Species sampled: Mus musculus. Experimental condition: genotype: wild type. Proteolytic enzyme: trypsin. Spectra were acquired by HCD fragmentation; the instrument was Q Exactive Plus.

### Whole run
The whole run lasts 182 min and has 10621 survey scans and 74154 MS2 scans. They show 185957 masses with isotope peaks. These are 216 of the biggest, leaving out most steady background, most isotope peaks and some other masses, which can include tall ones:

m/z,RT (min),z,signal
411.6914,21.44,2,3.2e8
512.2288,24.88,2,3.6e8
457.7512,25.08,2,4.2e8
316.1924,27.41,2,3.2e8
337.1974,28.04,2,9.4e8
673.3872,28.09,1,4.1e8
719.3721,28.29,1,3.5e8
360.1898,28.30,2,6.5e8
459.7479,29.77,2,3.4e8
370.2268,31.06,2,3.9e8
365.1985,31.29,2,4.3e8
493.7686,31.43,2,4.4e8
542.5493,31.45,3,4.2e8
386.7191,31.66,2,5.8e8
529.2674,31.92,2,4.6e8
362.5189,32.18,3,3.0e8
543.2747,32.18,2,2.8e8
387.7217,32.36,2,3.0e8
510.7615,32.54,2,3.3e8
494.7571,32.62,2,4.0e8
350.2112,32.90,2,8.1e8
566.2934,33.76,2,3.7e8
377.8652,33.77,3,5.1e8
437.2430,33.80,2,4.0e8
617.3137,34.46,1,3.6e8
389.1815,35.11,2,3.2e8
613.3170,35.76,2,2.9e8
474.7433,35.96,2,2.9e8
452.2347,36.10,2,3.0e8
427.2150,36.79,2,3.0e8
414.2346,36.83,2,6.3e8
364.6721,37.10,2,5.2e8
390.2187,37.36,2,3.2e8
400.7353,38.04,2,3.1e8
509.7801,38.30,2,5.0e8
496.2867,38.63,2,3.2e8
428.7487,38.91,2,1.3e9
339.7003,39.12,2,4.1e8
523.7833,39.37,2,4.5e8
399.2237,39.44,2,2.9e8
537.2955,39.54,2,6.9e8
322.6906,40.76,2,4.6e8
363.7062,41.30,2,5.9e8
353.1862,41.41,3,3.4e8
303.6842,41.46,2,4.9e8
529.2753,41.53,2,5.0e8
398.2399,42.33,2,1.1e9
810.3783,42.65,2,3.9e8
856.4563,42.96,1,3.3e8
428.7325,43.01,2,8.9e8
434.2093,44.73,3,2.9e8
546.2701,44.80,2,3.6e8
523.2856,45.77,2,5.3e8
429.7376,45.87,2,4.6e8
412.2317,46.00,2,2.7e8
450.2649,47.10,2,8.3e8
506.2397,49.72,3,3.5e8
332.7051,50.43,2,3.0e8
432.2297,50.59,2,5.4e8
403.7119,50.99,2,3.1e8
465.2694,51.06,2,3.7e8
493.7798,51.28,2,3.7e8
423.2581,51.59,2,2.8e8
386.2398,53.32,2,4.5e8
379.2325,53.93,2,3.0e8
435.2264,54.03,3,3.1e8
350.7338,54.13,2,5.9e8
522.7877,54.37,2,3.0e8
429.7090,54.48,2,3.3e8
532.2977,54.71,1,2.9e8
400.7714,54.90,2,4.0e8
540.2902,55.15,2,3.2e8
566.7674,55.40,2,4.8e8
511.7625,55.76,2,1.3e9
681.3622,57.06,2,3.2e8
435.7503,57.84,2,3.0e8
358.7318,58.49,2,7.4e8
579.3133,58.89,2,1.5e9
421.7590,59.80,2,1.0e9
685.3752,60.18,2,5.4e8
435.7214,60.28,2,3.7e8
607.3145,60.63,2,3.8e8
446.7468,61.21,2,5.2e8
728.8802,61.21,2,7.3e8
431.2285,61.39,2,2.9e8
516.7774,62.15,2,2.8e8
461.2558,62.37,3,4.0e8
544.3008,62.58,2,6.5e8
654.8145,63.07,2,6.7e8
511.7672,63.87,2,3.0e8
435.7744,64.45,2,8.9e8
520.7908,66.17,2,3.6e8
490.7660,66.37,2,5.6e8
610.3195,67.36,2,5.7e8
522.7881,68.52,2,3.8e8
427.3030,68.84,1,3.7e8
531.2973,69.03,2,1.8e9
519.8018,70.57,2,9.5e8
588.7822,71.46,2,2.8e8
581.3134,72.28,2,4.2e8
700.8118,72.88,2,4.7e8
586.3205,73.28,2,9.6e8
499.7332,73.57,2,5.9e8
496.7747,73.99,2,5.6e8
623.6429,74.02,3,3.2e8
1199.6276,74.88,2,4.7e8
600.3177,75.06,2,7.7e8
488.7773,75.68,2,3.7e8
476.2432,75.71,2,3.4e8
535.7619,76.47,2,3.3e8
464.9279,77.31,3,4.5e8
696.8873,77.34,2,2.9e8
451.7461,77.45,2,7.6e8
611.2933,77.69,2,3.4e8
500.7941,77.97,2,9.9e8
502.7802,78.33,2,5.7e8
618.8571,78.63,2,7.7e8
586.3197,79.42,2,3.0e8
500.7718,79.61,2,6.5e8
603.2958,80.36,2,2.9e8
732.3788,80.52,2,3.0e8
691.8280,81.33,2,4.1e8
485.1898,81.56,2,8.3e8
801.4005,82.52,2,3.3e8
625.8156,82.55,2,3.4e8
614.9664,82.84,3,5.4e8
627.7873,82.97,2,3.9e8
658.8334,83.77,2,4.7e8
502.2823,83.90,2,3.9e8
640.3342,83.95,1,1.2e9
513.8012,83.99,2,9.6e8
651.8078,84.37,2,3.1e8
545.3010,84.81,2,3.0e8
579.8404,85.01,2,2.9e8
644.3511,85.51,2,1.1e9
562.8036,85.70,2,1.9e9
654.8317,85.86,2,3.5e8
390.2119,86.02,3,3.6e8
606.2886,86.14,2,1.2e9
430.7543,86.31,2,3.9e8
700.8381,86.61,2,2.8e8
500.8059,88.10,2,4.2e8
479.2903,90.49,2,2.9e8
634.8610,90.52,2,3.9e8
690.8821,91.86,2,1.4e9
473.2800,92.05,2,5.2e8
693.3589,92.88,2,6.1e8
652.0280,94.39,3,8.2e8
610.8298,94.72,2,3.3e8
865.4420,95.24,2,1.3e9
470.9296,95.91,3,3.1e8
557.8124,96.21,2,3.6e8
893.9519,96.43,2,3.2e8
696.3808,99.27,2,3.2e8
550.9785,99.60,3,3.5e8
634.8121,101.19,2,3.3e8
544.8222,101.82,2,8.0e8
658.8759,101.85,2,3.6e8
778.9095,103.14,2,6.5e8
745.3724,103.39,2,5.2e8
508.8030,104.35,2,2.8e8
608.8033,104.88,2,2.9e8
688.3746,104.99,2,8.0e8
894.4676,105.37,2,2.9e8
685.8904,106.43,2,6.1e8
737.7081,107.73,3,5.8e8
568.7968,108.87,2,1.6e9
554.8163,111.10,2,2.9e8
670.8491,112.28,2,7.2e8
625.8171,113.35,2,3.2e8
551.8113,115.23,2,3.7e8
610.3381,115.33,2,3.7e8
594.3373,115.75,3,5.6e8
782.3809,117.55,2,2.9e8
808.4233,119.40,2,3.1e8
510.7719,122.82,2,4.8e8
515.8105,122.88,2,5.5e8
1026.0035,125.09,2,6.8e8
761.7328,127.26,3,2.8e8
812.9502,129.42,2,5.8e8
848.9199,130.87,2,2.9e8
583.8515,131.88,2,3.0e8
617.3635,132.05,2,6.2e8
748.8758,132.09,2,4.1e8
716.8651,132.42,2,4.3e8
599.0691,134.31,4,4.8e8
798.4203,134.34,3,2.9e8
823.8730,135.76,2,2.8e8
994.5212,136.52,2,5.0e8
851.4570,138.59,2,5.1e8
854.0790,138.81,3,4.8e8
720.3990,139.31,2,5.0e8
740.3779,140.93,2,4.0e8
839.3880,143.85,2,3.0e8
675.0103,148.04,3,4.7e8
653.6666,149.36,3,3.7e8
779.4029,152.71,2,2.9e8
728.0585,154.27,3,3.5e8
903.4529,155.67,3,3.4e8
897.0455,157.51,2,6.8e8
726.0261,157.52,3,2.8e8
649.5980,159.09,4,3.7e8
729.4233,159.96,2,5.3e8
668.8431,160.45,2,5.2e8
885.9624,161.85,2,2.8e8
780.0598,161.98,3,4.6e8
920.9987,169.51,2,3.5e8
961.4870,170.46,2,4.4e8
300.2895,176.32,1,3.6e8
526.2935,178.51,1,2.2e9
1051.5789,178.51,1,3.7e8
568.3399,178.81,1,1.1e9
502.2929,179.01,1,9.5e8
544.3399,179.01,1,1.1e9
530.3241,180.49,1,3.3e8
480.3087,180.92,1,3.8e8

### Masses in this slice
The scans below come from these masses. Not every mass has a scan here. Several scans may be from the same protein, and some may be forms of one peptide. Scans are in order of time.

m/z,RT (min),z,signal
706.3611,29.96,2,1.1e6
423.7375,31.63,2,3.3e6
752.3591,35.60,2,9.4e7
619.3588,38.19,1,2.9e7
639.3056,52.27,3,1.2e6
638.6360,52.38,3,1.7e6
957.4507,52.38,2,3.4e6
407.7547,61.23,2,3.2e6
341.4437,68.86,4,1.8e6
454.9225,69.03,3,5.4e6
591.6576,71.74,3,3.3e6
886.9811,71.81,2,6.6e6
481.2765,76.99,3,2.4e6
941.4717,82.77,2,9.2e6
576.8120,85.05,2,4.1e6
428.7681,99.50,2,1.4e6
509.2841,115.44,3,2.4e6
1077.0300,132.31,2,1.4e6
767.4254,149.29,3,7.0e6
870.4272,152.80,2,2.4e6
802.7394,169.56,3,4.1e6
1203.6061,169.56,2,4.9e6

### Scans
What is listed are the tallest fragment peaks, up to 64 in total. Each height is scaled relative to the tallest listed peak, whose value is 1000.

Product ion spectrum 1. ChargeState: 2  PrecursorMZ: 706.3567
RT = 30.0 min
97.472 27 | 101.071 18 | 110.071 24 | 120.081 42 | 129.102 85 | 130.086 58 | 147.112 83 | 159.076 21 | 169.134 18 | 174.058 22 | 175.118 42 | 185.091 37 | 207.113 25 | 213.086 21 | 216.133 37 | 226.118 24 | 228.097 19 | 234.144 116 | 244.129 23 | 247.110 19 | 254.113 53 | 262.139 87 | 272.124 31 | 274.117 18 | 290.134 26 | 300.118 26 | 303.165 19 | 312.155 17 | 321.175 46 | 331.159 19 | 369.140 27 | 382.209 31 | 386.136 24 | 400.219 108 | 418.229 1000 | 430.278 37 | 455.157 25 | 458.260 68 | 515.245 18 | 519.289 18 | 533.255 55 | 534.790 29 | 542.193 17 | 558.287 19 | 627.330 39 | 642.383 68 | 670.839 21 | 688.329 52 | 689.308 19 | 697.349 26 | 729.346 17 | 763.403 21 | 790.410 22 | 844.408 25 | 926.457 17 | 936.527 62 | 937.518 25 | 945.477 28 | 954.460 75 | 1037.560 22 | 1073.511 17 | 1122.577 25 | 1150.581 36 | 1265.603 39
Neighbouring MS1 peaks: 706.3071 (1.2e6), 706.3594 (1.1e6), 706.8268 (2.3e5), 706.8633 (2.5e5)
Peak assignments: 147.112: y1 +K; 262.139: y2 +D; 458.260: y4 +PV; 936.527: y8; 1037.560: y9 +T; 519.289: y9++; 627.330: y11++ +SE; 670.839: y12++ +S; 159.076: b2 +AS; 729.346: b7; 954.460: b9 +PQ; 1150.581: b11 +PV; 1265.603: b12 +D; 129.102: y1-H2O; 130.086: y1-NH3; 244.129: y2-H2O; 228.097: b3-H2O; 697.349: precursor-H2O++; 312.155: PVD internal; 101.071: imm. Q
Sequence: ASSETPRPQPVDK, probability 90%
From: RING finger protein 214 (Rnf214, Q8BFU3)

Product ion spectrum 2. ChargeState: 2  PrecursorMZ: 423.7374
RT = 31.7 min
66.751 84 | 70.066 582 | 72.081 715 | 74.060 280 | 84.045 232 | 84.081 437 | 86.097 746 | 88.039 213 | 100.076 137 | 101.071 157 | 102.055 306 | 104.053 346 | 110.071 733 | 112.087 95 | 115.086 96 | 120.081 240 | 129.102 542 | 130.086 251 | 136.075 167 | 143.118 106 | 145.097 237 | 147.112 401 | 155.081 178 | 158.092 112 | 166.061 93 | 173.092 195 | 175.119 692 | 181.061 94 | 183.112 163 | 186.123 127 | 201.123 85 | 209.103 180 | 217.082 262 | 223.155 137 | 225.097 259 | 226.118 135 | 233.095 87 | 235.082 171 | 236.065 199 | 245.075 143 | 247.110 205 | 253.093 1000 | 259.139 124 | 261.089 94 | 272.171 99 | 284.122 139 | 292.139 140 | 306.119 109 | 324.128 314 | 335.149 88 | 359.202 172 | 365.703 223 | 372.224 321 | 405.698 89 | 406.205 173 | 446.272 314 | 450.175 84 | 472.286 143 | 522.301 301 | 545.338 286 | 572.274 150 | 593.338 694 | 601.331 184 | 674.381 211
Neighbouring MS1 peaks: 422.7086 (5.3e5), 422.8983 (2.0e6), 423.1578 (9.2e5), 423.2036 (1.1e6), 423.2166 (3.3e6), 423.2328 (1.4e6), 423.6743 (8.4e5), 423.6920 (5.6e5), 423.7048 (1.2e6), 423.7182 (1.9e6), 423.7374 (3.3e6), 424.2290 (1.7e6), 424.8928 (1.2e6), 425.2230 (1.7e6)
Peak assignments: 175.119: y1 +R; 446.272: y4 +TVA; 545.338: y5 +V; 674.381: y6 +E; 173.092: b2 +AT; 158.092: y1-NH3; 155.081: b2-H2O; 284.122: b3-H2O; 145.097: a2; 72.081: imm. V; 74.060: imm. T; 84.045: imm. E-H2O; 102.055: imm. E; 112.087: imm. R-NH3
Sequence: ATEVTVAR, probability 99%
From: Microtubule-actin cross-linking factor 1, isoforms 1/2/3/4 (Macf1, Q9QXZ0)

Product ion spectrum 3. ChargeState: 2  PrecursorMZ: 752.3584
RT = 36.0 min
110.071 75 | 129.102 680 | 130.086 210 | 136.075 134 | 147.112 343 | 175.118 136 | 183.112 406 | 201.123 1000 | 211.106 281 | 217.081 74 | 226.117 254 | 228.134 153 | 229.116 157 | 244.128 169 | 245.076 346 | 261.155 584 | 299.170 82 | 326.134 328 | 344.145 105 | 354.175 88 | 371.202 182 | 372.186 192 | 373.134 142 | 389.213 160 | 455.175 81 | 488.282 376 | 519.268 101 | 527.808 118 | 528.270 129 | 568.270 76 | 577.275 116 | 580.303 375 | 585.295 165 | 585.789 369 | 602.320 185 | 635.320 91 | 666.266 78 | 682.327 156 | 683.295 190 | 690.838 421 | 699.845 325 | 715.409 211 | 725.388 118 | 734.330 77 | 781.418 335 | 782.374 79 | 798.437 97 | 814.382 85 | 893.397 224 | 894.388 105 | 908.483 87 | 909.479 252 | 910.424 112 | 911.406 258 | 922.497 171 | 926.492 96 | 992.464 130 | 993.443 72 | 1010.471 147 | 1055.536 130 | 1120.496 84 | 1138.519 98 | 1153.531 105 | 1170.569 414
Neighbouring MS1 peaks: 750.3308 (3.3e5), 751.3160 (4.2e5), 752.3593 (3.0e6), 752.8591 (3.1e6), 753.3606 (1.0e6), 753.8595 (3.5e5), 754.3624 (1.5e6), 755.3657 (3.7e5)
Peak assignments: none made
Sequence: not identified

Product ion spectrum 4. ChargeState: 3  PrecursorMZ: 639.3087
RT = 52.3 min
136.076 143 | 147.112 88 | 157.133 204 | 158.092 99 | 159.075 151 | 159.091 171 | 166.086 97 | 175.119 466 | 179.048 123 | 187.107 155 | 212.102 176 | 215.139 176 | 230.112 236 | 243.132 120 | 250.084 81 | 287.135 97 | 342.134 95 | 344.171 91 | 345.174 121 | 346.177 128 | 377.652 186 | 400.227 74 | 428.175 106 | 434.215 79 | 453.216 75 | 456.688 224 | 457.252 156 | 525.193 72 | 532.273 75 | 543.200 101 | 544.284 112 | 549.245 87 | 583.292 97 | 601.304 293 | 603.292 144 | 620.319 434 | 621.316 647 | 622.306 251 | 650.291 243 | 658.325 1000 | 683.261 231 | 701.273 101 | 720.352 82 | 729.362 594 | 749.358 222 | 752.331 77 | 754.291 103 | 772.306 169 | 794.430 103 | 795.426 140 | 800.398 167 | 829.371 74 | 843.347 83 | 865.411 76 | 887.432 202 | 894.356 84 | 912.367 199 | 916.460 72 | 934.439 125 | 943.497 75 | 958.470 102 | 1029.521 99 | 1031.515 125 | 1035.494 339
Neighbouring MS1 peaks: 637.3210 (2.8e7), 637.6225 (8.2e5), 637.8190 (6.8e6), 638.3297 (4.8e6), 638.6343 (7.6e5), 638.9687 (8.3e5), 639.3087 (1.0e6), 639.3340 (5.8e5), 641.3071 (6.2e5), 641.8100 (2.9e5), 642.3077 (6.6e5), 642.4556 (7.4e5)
Peak assignments: 175.119: y1 +R; 400.227: y3 +PQ; 457.252: y4 +G; 544.284: y5 +S; 601.304: y6 +G; 658.325: y7 +G; 729.362: y8 +A; 800.398: y9 +A; 887.432: y10 +S; 958.470: y11 +A; 158.092: y1-NH3; 583.292: y6-H2O; 157.133: a2; 212.102: PGG internal; 230.112: ASA internal; 287.135: SAAG internal; 428.175: PGGTD internal
Sequence: ALPGGTDNASAASAAGGSGPQR isolated at M+3, probability 65%; ALPGGTDN(deam)ASAASAAGGSGPQR isolated at M+2, probability 30%
From: Neuronal pentraxin receptor (Nptxr, Q99J85)

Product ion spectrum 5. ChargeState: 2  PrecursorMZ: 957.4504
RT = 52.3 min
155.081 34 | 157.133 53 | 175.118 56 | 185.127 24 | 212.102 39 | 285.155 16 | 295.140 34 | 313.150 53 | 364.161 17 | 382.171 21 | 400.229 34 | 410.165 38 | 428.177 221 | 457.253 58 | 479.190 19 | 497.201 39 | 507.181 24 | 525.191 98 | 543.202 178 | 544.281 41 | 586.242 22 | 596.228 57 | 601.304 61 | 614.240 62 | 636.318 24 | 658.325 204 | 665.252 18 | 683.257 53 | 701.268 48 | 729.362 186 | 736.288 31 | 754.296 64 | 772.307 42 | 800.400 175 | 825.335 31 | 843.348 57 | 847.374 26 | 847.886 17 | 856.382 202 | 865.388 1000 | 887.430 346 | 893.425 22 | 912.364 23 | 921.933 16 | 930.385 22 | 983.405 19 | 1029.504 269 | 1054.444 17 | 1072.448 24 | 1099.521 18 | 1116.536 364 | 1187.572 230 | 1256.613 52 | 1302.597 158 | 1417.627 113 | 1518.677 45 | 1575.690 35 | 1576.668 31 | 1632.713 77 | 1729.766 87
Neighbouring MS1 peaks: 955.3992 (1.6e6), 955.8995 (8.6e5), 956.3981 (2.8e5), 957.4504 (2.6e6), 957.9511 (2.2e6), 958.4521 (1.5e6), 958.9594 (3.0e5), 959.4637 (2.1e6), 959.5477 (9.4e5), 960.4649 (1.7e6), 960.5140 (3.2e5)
Peak assignments: 175.118: y1 +R; 400.229: y3 +PQ; 457.253: y4 +G; 544.281: y5 +S; 601.304: y6 +G; 658.325: y7 +G; 729.362: y8 +A; 800.400: y9 +A; 887.430: y10 +S; 1029.504: y12 +AA; 1116.536: y13 +S; 1187.572: y14 +A; 1302.597: y15 +N(deam); 1417.627: y16 +D; 1518.677: y17 +T; 1575.690: y18 +G; 1632.713: y19 +G; 1729.766: y20 +P; 865.388: y20++; 921.933: y21++ +L; 185.127: b2 +AL; 856.382: y20-H2O++; 157.133: a2; 155.081: PG internal; 212.102: PGG internal; 313.150: PGGT internal; 428.177: PGGTD internal; 543.202: PGGTDN(deam) internal
Sequence: ALPGGTDN(deam)ASAASAAGGSGPQR, probability 99%
From: Neuronal pentraxin receptor (Nptxr, Q99J85)

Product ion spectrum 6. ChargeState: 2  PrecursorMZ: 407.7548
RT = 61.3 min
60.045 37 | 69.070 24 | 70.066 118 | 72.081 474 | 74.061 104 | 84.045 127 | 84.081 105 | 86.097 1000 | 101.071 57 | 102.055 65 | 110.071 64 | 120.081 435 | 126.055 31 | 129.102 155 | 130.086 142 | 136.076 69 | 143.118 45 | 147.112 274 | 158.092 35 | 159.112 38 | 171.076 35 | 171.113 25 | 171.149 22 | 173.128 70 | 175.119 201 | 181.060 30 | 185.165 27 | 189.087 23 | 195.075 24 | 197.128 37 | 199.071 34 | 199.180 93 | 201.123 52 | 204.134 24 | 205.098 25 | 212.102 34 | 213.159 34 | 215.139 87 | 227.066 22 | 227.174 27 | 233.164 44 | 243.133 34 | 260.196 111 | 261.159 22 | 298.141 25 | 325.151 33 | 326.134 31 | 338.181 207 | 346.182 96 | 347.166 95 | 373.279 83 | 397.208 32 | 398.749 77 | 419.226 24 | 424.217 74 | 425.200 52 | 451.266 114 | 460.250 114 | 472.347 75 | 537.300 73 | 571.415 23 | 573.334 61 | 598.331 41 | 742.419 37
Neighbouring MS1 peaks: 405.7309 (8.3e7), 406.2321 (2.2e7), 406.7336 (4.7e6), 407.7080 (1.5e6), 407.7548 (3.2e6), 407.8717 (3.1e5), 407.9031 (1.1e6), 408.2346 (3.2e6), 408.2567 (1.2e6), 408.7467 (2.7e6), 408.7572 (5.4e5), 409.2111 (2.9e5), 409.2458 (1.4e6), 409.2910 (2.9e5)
Peak assignments: 147.112: y1 +K; 260.196: y2 +I; 373.279: y3 +L; 472.347: y4 +V; 571.415: y5 +V; 129.102: y1-H2O; 130.086: y1-NH3; 227.066: b2-NH3; 325.151: b3-H2O; 326.134: b3-NH3; 424.217: b4-H2O; 425.200: b4-NH3; 537.300: b5-H2O; 101.071: a1; 398.749: precursor-H2O++; 185.165: VL-CO internal; 199.180: LI-CO internal; 213.159: VL internal; 227.174: LI internal; 72.081: imm. V; 84.045: imm. Q-NH3; 84.081: imm. K-NH3; 86.097: imm. L/I
Sequence: QDVVLIK, probability 99%
From: Microtubule-actin cross-linking factor 1, isoforms 1/2/3/4 (Macf1, Q9QXZ0) (or a close relative)

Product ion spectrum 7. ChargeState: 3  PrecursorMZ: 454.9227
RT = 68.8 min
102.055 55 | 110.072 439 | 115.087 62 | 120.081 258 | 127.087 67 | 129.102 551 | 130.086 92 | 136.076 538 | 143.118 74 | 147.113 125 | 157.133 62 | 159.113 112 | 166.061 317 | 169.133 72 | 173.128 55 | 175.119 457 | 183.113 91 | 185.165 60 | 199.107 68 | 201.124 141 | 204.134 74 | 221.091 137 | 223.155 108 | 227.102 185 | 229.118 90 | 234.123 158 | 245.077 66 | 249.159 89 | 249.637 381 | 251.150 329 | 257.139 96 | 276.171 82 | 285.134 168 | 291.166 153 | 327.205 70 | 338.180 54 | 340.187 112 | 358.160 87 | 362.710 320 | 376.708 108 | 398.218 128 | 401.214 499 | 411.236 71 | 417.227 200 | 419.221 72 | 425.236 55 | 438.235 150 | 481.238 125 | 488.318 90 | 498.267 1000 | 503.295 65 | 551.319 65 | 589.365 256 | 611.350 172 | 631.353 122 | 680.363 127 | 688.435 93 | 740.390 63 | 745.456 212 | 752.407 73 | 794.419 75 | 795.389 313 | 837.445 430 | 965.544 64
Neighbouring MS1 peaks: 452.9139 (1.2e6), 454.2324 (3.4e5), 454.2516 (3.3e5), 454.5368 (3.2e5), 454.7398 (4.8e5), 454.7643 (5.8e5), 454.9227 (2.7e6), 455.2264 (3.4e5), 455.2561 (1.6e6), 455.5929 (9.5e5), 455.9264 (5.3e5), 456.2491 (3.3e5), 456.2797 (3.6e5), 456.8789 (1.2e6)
Peak assignments: 175.119: y1 +R; 401.214: y3 +PE; 498.267: y4 +P; 249.637: y4++; 611.350: y5 +L; 740.390: y6 +E; 837.445: y7 +P; 965.544: y8 +K; 417.227: y10+++ +HF; 251.150: b2 +IH; 398.218: b3 +F; 752.407: b6 +KPE; 376.708: b6++; 481.238: y4-NH3; 223.155: a2; 199.107: PE-CO internal; 227.102: PE internal; 257.139: HF-CO internal; 276.171: FK internal; 285.134: HF internal; 340.187: PEL internal; 102.055: imm. E; 110.072: imm. H; 120.081: imm. F
Sequence: IHFKPELPPER, probability 99%
From: Amine oxidase [flavin-containing] A (Maoa, Q64133)
Probably mixed in: IDELFSGK [z=2] - 147.113: y1; 204.134: y2; 229.118: b2; 291.166: y3; 358.160: b3; 438.235: y4; 551.319: y5; 680.363: y6; 795.389: y7

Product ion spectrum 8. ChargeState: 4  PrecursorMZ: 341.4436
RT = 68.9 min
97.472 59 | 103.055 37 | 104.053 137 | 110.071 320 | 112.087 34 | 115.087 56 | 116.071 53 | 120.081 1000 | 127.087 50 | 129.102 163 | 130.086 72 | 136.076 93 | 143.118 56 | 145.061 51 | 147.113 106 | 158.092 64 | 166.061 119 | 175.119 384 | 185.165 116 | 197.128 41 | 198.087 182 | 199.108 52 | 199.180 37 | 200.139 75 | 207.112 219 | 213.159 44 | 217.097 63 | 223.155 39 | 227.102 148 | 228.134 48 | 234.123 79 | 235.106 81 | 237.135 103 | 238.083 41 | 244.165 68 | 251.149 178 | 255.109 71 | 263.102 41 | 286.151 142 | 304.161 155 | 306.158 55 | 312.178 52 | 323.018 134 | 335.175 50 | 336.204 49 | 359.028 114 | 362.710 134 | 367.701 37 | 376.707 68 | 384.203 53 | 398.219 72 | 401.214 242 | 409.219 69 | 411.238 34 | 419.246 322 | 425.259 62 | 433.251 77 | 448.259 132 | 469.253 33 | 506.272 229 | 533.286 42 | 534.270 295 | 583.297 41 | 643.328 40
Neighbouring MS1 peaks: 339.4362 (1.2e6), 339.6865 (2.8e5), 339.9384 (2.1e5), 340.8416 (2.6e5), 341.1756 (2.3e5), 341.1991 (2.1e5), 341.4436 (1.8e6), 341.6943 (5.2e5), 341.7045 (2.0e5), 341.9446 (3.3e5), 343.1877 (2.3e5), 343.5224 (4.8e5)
The same neutral mass as scan 7, in a different charge state and at about the same time. The peaks in common include that scan's b2, b3, b6++, y1 and y3.
Peak assignments: 175.119: y1 +R; 304.161: y2 +E; 401.214: y3 +P; 251.149: b2 +IH; 398.219: b3 +F; 376.707: b6++ +KPE; 433.251: b7++ +L; 158.092: y1-NH3; 286.151: y2-H2O; 367.701: b6-H2O++; 223.155: a2; 110.071: imm. H; 112.087: imm. R-NH3; 120.081: imm. F
Sequence: IHFKPELPPER, probability 99%
From: Amine oxidase [flavin-containing] A (Maoa, Q64133)

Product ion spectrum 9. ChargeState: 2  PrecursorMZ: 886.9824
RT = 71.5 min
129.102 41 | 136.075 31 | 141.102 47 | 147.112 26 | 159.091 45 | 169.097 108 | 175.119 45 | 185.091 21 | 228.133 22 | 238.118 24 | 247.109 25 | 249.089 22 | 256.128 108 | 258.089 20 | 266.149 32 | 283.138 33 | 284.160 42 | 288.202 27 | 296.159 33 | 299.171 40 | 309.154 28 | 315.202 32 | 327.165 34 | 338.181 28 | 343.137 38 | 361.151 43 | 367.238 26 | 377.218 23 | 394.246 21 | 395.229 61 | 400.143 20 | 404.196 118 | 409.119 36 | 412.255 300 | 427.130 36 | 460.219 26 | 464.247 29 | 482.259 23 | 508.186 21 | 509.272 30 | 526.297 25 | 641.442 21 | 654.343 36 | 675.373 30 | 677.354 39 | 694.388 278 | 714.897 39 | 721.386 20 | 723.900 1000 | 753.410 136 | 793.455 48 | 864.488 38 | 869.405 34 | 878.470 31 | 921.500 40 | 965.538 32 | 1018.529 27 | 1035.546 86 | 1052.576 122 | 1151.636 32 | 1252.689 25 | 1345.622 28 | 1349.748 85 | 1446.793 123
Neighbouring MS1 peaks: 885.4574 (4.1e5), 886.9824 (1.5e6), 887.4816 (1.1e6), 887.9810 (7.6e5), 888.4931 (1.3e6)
Peak assignments: 147.112: y1 +K; 315.202: y3 +PA; 412.255: y4 +P; 526.297: y5 +N; 694.388: y7 +PA; 793.455: y8 +V; 864.488: y9 +A; 965.538: y10 +T; 1052.576: y11 +S; 1151.636: y12 +V; 1252.689: y13 +T; 1349.748: y14 +P; 675.373: y14++; 1446.793: y15 +P; 723.900: y15++; 256.128: b3 +SAP; 327.165: b4 +A; 721.386: b8; 129.102: y1-H2O; 394.246: y4-H2O; 395.229: y4-NH3; 509.272: y5-NH3; 677.354: y7-NH3; 1035.546: y11-NH3; 714.897: y15-H2O++; 238.118: b3-H2O; 309.154: b4-H2O; 228.133: a3; 299.171: a4; 878.470: precursor-NH3++; 141.102: AP-CO internal; 169.097: AP internal; 266.149: PAP internal; 283.138: PAN internal; 296.159: PPT internal; 464.247: PAPPT internal; 482.259: PPTVS internal
Sequence: SAPAPPTVSTAVPANPPAK, probability 98%
From: Distal membrane-arm assembly complex protein 1 (Dmac1, Q9CQ00)

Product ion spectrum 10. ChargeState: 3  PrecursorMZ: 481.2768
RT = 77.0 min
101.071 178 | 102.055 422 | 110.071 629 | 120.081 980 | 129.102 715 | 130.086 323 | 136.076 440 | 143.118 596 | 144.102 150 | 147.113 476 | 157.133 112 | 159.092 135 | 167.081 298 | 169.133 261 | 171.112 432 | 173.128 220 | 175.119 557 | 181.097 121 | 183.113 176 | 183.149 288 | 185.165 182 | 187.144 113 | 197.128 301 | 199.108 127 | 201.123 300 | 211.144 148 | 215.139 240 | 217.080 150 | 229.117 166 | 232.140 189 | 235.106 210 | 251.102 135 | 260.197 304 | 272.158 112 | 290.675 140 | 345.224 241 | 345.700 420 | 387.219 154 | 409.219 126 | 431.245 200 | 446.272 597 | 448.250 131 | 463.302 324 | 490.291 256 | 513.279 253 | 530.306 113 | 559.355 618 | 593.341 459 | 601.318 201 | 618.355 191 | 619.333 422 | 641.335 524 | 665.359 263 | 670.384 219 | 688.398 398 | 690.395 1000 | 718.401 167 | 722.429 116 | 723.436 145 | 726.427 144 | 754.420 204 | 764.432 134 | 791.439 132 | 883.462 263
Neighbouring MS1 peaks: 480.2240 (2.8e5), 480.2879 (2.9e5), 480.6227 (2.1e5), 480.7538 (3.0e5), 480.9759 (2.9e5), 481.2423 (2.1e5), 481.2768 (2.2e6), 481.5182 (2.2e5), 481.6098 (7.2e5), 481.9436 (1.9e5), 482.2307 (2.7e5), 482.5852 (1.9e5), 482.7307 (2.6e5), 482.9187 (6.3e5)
Peak assignments: 175.119: y1 +R; 232.140: y2 +G; 345.224: y3 +L; 446.272: y4 +T; 559.355: y5 +L; 688.398: y6 +E; 448.250: y11+++; 513.279: b4; 641.335: b5 +Q; 754.420: b6 +L; 883.462: b7 +E; 670.384: y6-H2O; 120.081: b2-NH3++; 726.427: a6; 272.158: TLG internal; 101.071: imm. Q; 102.055: imm. E
Sequence: VRQEQLELTLGR, probability 99%
From: Microtubule-actin cross-linking factor 1, isoforms 1/2/3/4 (Macf1, Q9QXZ0)

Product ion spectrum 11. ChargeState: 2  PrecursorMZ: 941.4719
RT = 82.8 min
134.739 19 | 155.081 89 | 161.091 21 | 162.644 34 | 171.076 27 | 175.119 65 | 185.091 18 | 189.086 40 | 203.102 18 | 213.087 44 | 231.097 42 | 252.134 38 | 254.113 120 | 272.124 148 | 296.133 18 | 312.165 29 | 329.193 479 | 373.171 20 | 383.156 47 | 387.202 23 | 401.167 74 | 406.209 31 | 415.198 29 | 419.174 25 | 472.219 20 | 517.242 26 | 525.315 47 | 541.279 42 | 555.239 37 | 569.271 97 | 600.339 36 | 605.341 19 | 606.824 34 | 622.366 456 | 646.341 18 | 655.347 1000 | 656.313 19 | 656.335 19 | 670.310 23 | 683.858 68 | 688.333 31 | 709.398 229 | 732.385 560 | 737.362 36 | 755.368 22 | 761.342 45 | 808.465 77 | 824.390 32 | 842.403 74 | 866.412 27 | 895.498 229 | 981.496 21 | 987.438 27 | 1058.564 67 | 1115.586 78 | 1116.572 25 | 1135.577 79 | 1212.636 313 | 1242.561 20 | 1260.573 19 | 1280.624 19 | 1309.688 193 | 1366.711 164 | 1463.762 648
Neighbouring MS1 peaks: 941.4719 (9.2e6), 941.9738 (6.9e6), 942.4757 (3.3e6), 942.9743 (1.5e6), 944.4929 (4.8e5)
Peak assignments: 175.119: y1 +R; 329.193: y3 +PG; 525.315: y5 +PV; 622.366: y6 +P; 709.398: y7 +S; 808.465: y8 +V; 895.498: y9 +S; 1058.564: y10 +Y; 1115.586: y11 +G; 1212.636: y12 +P; 606.824: y12++; 1309.688: y13 +P; 655.347: y13++; 1366.711: y14 +G; 683.858: y14++; 1463.762: y15 +P; 732.385: y15++; 189.086: b2 +ST; 419.174: b4 +TE; 670.310: b7 +PGP; 987.438: b10 +PGY; 1260.573: b13 +SVS; 312.165: y3-NH3; 605.341: y6-NH3; 646.341: y13-H2O++; 171.076: b2-H2O; 272.124: b3-H2O; 401.167: b4-H2O; 555.239: b6-H2O; 1242.561: b13-H2O; 161.091: a2; 155.081: PG internal; 185.091: SP internal; 203.102: TT internal; 213.087: TE-H2O internal; 231.097: TE internal; 252.134: PGP internal; 406.209: PGPPG internal; 415.198: PPGY internal; 569.271: PGPPGY internal
Sequence: STTEPGPPGYSVSPPVPGR, probability 99%
From: Hepatic and glial cell adhesion molecule (Hepacam, Q640R3)

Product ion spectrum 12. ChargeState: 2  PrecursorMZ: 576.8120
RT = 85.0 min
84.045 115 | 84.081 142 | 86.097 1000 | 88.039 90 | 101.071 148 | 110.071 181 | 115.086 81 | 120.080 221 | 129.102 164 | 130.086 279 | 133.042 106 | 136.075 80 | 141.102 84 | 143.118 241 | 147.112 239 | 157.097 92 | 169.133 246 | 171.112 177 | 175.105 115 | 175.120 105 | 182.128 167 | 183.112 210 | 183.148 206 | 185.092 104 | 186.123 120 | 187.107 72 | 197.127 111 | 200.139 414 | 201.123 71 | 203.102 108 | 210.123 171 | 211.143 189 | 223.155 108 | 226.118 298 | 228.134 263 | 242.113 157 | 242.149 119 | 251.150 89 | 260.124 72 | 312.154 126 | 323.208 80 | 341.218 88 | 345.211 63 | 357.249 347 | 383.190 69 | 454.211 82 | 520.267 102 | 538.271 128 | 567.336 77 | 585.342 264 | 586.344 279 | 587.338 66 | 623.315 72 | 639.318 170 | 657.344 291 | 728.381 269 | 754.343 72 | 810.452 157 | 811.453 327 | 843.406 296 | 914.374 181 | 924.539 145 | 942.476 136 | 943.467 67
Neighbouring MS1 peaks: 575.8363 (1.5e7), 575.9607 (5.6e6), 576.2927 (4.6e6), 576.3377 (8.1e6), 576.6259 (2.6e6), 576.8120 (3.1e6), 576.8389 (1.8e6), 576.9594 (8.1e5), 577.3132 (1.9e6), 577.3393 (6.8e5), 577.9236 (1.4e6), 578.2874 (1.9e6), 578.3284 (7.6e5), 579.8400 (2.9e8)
Peak assignments: 175.120: y1 +R; 657.344: y5; 728.381: y6 +A; 843.406: y7 +D; 942.476: y8 +V; 520.267: y9++ +P; 211.143: b2 +IP; 183.148: a2; 312.154: PVD internal; 383.190: PVDA internal; 84.045: imm. Q-NH3; 86.097: imm. L/I; 88.039: imm. D; 101.071: imm. Q
Sequence: IPVDAPWQAR, probability 99%
From: Amine oxidase [flavin-containing] A (Maoa, Q64133)

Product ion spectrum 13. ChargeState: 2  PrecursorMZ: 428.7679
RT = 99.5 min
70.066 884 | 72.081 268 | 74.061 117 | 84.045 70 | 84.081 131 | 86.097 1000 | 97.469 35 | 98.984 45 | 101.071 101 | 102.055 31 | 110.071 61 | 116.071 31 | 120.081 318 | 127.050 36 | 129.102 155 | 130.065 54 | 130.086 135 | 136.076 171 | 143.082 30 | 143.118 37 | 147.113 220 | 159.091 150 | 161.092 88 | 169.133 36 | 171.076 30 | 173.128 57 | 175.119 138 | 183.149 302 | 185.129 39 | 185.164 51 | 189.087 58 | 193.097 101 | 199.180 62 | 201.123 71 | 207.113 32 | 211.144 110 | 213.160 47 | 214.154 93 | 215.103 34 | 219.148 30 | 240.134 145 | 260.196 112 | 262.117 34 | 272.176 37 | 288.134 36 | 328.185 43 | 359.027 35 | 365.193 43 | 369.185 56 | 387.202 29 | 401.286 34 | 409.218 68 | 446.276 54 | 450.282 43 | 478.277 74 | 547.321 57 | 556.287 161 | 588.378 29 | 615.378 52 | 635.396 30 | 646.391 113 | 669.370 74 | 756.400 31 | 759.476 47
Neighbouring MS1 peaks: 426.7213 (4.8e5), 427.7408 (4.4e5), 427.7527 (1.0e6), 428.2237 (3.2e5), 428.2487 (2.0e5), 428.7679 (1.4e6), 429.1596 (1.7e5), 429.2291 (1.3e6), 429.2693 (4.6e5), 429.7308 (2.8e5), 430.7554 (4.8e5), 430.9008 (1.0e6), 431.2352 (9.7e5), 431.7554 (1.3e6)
Peak assignments: 147.113: y1 +K; 260.196: y2 +L; 446.276: y3 +W; 547.321: y4 +T; 646.391: y5 +V; 759.476: y6 +I; 211.144: b2 +PI; 129.102: y1-H2O; 130.086: y1-NH3; 183.149: a2; 173.128: VT-CO internal; 185.164: IV-CO internal; 201.123: VT internal; 213.160: IV internal; 288.134: TW internal; 387.202: VTW internal; 70.066: imm. P; 72.081: imm. V; 74.061: imm. T; 84.081: imm. K-NH3; 86.097: imm. L/I; 159.091: imm. W
Sequence: PIVTWLK, probability 95%
From: Protein turtle homolog B (Igsf9b, E9PZ19)

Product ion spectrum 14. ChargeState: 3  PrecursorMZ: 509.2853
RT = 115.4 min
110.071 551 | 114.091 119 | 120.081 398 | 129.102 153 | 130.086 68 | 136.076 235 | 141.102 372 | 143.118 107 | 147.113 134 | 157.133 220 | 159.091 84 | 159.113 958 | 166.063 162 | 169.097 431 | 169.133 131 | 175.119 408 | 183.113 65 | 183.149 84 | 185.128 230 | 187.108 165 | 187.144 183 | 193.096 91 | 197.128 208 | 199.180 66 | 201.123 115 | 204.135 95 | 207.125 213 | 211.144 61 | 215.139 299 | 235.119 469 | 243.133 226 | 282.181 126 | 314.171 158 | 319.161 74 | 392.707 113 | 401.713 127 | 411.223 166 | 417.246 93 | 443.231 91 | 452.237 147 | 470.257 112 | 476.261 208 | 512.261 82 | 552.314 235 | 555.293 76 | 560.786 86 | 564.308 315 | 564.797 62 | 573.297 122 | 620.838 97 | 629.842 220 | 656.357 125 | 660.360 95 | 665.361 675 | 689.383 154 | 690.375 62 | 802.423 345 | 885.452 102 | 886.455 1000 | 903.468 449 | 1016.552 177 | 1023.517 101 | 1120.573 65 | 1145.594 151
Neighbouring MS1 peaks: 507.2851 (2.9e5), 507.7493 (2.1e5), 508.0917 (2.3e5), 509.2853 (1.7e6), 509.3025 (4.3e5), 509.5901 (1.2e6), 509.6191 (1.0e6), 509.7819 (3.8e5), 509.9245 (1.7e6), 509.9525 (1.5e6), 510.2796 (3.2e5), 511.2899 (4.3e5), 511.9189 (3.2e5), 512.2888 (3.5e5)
Peak assignments: 175.119: y1 +R; 417.246: y3 +LE; 564.308: y4 +F; 665.361: y5 +T; 802.423: y6 +H; 401.713: y6++; 903.468: y7 +T; 452.237: y7++; 1016.552: y8 +I; 1145.594: y9 +E; 573.297: y9++; 629.842: y10++ +L; 476.261: y12+++ +PA; 197.128: b2 +VP; 392.707: y6-H2O++; 885.452: y7-H2O; 443.231: y7-H2O++; 620.838: y10-H2O++; 656.357: y11-H2O++; 169.133: a2; 141.102: PA-CO internal; 157.133: AL-CO internal; 169.097: PA internal; 185.128: AL internal; 187.144: IT-CO internal; 215.139: IT internal; 243.133: LE internal; 282.181: PAL internal; 314.171: ALE internal; 411.223: PALE internal; 110.071: imm. H; 120.081: imm. F
Sequence: VPALEITHTFLER, probability 99%
From: Amine oxidase [flavin-containing] A (Maoa, Q64133)

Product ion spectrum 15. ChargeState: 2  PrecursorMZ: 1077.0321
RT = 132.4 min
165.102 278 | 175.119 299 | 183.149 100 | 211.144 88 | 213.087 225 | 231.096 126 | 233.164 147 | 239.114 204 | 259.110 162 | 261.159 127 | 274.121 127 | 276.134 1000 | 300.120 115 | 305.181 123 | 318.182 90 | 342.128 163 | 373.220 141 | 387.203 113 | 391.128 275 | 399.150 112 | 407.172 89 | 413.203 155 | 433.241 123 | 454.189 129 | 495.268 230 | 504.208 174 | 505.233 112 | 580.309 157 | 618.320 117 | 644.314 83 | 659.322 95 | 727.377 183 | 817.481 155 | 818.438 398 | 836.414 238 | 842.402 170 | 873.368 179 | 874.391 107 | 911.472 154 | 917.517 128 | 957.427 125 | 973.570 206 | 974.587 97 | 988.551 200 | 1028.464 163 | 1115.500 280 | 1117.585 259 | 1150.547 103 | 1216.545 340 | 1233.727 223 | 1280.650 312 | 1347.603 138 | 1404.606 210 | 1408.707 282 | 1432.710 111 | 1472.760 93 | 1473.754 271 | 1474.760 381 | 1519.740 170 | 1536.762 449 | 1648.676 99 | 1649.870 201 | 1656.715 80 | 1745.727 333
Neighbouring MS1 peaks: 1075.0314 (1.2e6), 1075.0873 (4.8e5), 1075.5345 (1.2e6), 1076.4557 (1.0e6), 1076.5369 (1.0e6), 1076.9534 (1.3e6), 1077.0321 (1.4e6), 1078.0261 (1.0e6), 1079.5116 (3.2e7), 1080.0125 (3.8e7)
Peak assignments: 175.119: y1 +R; 505.233: y4 +NSE; 618.320: y5 +L; 818.438: y7 +SL; 988.551: y9 +AV; 1117.585: y10 +E; 1280.650: y11 +Y; 1408.707: y12 +Q; 1536.762: y13 +Q; 231.096: b2 +TE; 391.128: b3 +C(cam); 504.208: b4 +L; 1519.740: y13-NH3; 213.087: b2-H2O
Sequence: TEC(cam)LIQQYEAVSLLNSER, probability 99%
From: Microtubule-actin cross-linking factor 1, isoforms 1/2/3/4 (Macf1, Q9QXZ0)

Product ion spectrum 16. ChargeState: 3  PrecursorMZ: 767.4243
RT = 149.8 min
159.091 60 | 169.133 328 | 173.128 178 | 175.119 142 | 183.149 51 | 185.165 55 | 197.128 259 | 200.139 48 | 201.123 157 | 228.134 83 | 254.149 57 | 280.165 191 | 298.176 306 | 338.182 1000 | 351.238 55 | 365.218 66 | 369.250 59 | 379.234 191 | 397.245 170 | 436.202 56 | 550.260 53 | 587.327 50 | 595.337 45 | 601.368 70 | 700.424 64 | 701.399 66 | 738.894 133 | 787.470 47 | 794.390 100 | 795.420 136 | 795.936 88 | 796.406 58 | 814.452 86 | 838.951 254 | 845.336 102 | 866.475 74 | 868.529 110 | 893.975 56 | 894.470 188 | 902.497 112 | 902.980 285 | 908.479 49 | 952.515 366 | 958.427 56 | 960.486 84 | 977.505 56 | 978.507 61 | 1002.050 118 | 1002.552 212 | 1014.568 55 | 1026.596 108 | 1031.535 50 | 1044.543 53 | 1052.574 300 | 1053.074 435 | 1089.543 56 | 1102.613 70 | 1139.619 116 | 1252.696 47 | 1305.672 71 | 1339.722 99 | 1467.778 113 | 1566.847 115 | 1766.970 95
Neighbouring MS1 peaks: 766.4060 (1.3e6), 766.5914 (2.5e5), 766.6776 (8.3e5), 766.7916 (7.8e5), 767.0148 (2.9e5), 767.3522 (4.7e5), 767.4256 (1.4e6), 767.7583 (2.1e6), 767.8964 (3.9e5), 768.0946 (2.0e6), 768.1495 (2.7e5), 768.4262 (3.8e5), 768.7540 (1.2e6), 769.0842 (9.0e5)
Peak assignments: 175.119: y1 +R; 338.182: y2 +Y; 550.260: y4 +PD; 595.337: y10++; 738.894: y13++ +GTE; 838.951: y15++ +SI; 902.980: y16++ +Q; 952.515: y17++ +V; 1002.050: y18++ +V; 1052.574: y19++ +T; 197.128: b2 +PV; 298.176: b3 +T; 397.245: b4 +V; 960.486: y8-NH3; 893.975: y16-H2O++; 894.470: y16-NH3++; 280.165: b3-H2O; 379.234: b4-H2O; 169.133: a2; 369.250: a4; 173.128: VT-CO internal; 200.139: VQ-CO internal; 201.123: VT internal; 228.134: VQ internal; 1002.552: y18++ M+1; 1053.074: y19++ M+1
Sequence: PVTVVQSIGTEVIGTLRPDYR, probability 99%
From: Hepatic and glial cell adhesion molecule (Hepacam, Q640R3)

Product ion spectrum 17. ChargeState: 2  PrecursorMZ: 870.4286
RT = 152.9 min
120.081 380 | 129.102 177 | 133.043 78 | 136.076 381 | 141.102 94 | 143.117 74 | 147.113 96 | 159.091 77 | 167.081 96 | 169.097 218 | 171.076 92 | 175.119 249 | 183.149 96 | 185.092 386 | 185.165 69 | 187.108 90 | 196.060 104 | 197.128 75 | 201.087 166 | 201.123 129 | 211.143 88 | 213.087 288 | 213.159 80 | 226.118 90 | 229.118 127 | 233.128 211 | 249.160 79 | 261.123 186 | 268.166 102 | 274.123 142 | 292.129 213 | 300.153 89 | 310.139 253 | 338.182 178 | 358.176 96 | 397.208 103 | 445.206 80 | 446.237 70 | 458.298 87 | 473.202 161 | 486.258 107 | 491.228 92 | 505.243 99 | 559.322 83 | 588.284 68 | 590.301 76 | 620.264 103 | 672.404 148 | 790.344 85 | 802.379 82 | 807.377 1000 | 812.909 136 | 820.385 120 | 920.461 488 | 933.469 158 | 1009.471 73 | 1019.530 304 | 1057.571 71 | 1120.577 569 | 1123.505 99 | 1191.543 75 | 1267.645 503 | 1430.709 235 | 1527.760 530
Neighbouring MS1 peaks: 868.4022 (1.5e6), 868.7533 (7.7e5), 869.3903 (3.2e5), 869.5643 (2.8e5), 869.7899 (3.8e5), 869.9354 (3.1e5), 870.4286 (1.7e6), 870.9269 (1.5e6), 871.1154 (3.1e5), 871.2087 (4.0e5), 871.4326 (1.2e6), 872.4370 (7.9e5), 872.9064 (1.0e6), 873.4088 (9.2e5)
Peak assignments: 175.119: y1 +R; 338.182: y2 +Y; 807.377: y6; 920.461: y7 +L; 1019.530: y8 +V; 1120.577: y9 +T; 1267.645: y10 +F; 1430.709: y11 +Y; 1527.760: y12 +P; 812.909: y13++ +P; 213.087: b2 +DP; 310.139: b3 +P; 473.202: b4 +Y; 620.264: b5 +F; 820.385: b7 +TV; 933.469: b8 +L; 790.344: y6-NH3; 292.129: b3-H2O; 802.379: b7-H2O; 185.092: a2; 445.206: a4; 183.149: LP-CO internal; 185.165: VL-CO internal; 201.123: TV internal; 211.143: LP internal; 213.159: VL internal; 233.128: PY-CO internal; 261.123: PY internal; 268.166: LPG internal; 358.176: PPY internal; 505.243: PPYF internal; 120.081: imm. F; 136.076: imm. Y; 159.091: imm. W
Sequence: DPPYFTVLPGWEYR, probability 99%
From: Protein turtle homolog B (Igsf9b, E9PZ19)

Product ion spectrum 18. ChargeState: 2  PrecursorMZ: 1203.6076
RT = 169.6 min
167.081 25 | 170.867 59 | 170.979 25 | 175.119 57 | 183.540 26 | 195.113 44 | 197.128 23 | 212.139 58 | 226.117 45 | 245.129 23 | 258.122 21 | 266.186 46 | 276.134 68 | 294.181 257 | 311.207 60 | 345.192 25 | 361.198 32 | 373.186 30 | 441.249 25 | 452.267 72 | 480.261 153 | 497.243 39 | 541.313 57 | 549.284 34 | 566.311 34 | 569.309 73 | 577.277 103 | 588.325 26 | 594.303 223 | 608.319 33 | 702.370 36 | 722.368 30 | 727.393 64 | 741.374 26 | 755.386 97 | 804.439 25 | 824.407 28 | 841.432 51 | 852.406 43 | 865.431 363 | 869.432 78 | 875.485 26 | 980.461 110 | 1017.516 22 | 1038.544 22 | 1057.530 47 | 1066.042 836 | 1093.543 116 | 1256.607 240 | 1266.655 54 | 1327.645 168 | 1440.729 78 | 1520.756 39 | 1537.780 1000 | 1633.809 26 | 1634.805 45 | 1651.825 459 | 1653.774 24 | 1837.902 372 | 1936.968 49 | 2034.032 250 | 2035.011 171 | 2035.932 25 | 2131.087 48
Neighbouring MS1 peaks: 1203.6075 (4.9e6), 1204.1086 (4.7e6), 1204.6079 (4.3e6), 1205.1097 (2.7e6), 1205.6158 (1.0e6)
Peak assignments: 175.119: y1 +R; 361.198: y2 +W; 588.325: y4 +NL; 702.370: y5 +N; 865.431: y6 +Y; 980.461: y7 +D; 1093.543: y8 +L; 1256.607: y9 +Y; 1327.645: y10 +A; 1440.729: y11 +L; 1537.780: y12 +P; 1651.825: y13 +N; 1837.902: y14 +W; 1936.968: y15 +V; 2034.032: y16 +P; 1017.516: y16++; 2131.087: y17 +P; 1066.042: y17++; 276.134: b3 +GAF; 373.186: b4 +P; 569.309: b6 +PV; 755.386: b7 +W; 869.432: b8 +N; 1520.756: y12-NH3; 1633.809: y13-H2O; 1634.805: y13-NH3; 1057.530: y17-NH3++; 258.122: b3-H2O; 852.406: b8-NH3; 345.192: a4; 541.313: a6; 727.393: a7; 841.432: a8; 195.113: PP internal; 197.128: PV internal; 245.129: FP internal; 294.181: PPV internal; 441.249: FPPV internal; 480.261: PPVW internal; 594.303: PPVWN internal
Sequence: GAFPPVWNPLAYLDYNNLWR, probability 99%
From: Amine oxidase [flavin-containing] A (Maoa, Q64133)

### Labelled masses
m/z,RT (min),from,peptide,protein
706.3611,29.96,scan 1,ASSETPRPQPVDK,Rnf214
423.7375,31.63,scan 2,ATEVTVAR,Macf1
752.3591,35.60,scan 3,unknown,-
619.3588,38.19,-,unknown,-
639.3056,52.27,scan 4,ALPGGTDNASAASAAGGSGPQR isolated at M+3 (uncertain),Nptxr
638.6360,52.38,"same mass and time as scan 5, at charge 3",ALPGGTDN(deam)ASAASAAGGSGPQR,Nptxr
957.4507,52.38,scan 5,ALPGGTDN(deam)ASAASAAGGSGPQR,Nptxr
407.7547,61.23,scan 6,QDVVLIK,Macf1 (or a close relative)
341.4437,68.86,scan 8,IHFKPELPPER,Maoa
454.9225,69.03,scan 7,IHFKPELPPER,Maoa
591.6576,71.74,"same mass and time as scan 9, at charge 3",SAPAPPTVSTAVPANPPAK,Dmac1
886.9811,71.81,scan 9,SAPAPPTVSTAVPANPPAK,Dmac1
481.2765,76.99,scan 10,VRQEQLELTLGR,Macf1
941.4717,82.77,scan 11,STTEPGPPGYSVSPPVPGR,Hepacam
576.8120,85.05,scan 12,IPVDAPWQAR,Maoa
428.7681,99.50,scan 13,PIVTWLK,Igsf9b
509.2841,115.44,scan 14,VPALEITHTFLER,Maoa
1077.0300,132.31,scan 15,TEC(cam)LIQQYEAVSLLNSER,Macf1
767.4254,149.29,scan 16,PVTVVQSIGTEVIGTLRPDYR,Hepacam
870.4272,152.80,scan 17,DPPYFTVLPGWEYR,Igsf9b
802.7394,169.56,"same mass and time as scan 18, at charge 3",GAFPPVWNPLAYLDYNNLWR,Maoa
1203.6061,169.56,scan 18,GAFPPVWNPLAYLDYNNLWR,Maoa

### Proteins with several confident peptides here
- Scans 2, 6, 10 and 15: 4 peptides of Microtubule-actin cross-linking factor 1, isoforms 1/2/3/4 (Macf1, Q9QXZ0). These scans cover residues 4523-4530, 5182-5193, 5713-5730 and 6472-6478 of its 7354 residues. 1 of the peptides could also come from a close relative.
- Scans 7, 8, 12, 14 and 18: 4 peptides of Amine oxidase [flavin-containing] A (Maoa, Q64133). These scans cover residues 110-129, 138-147, 281-291 and 481-493 of its 526 residues.
- Scans 11 and 16: 2 peptides of Hepatic and glial cell adhesion molecule (Hepacam, Q640R3). These scans cover residues 76-96 and 333-351 of its 418 residues.
- Scans 13 and 17: 2 peptides of Protein turtle homolog B (Igsf9b, E9PZ19). These scans cover residues 169-175 and 418-431 of its 1328 residues.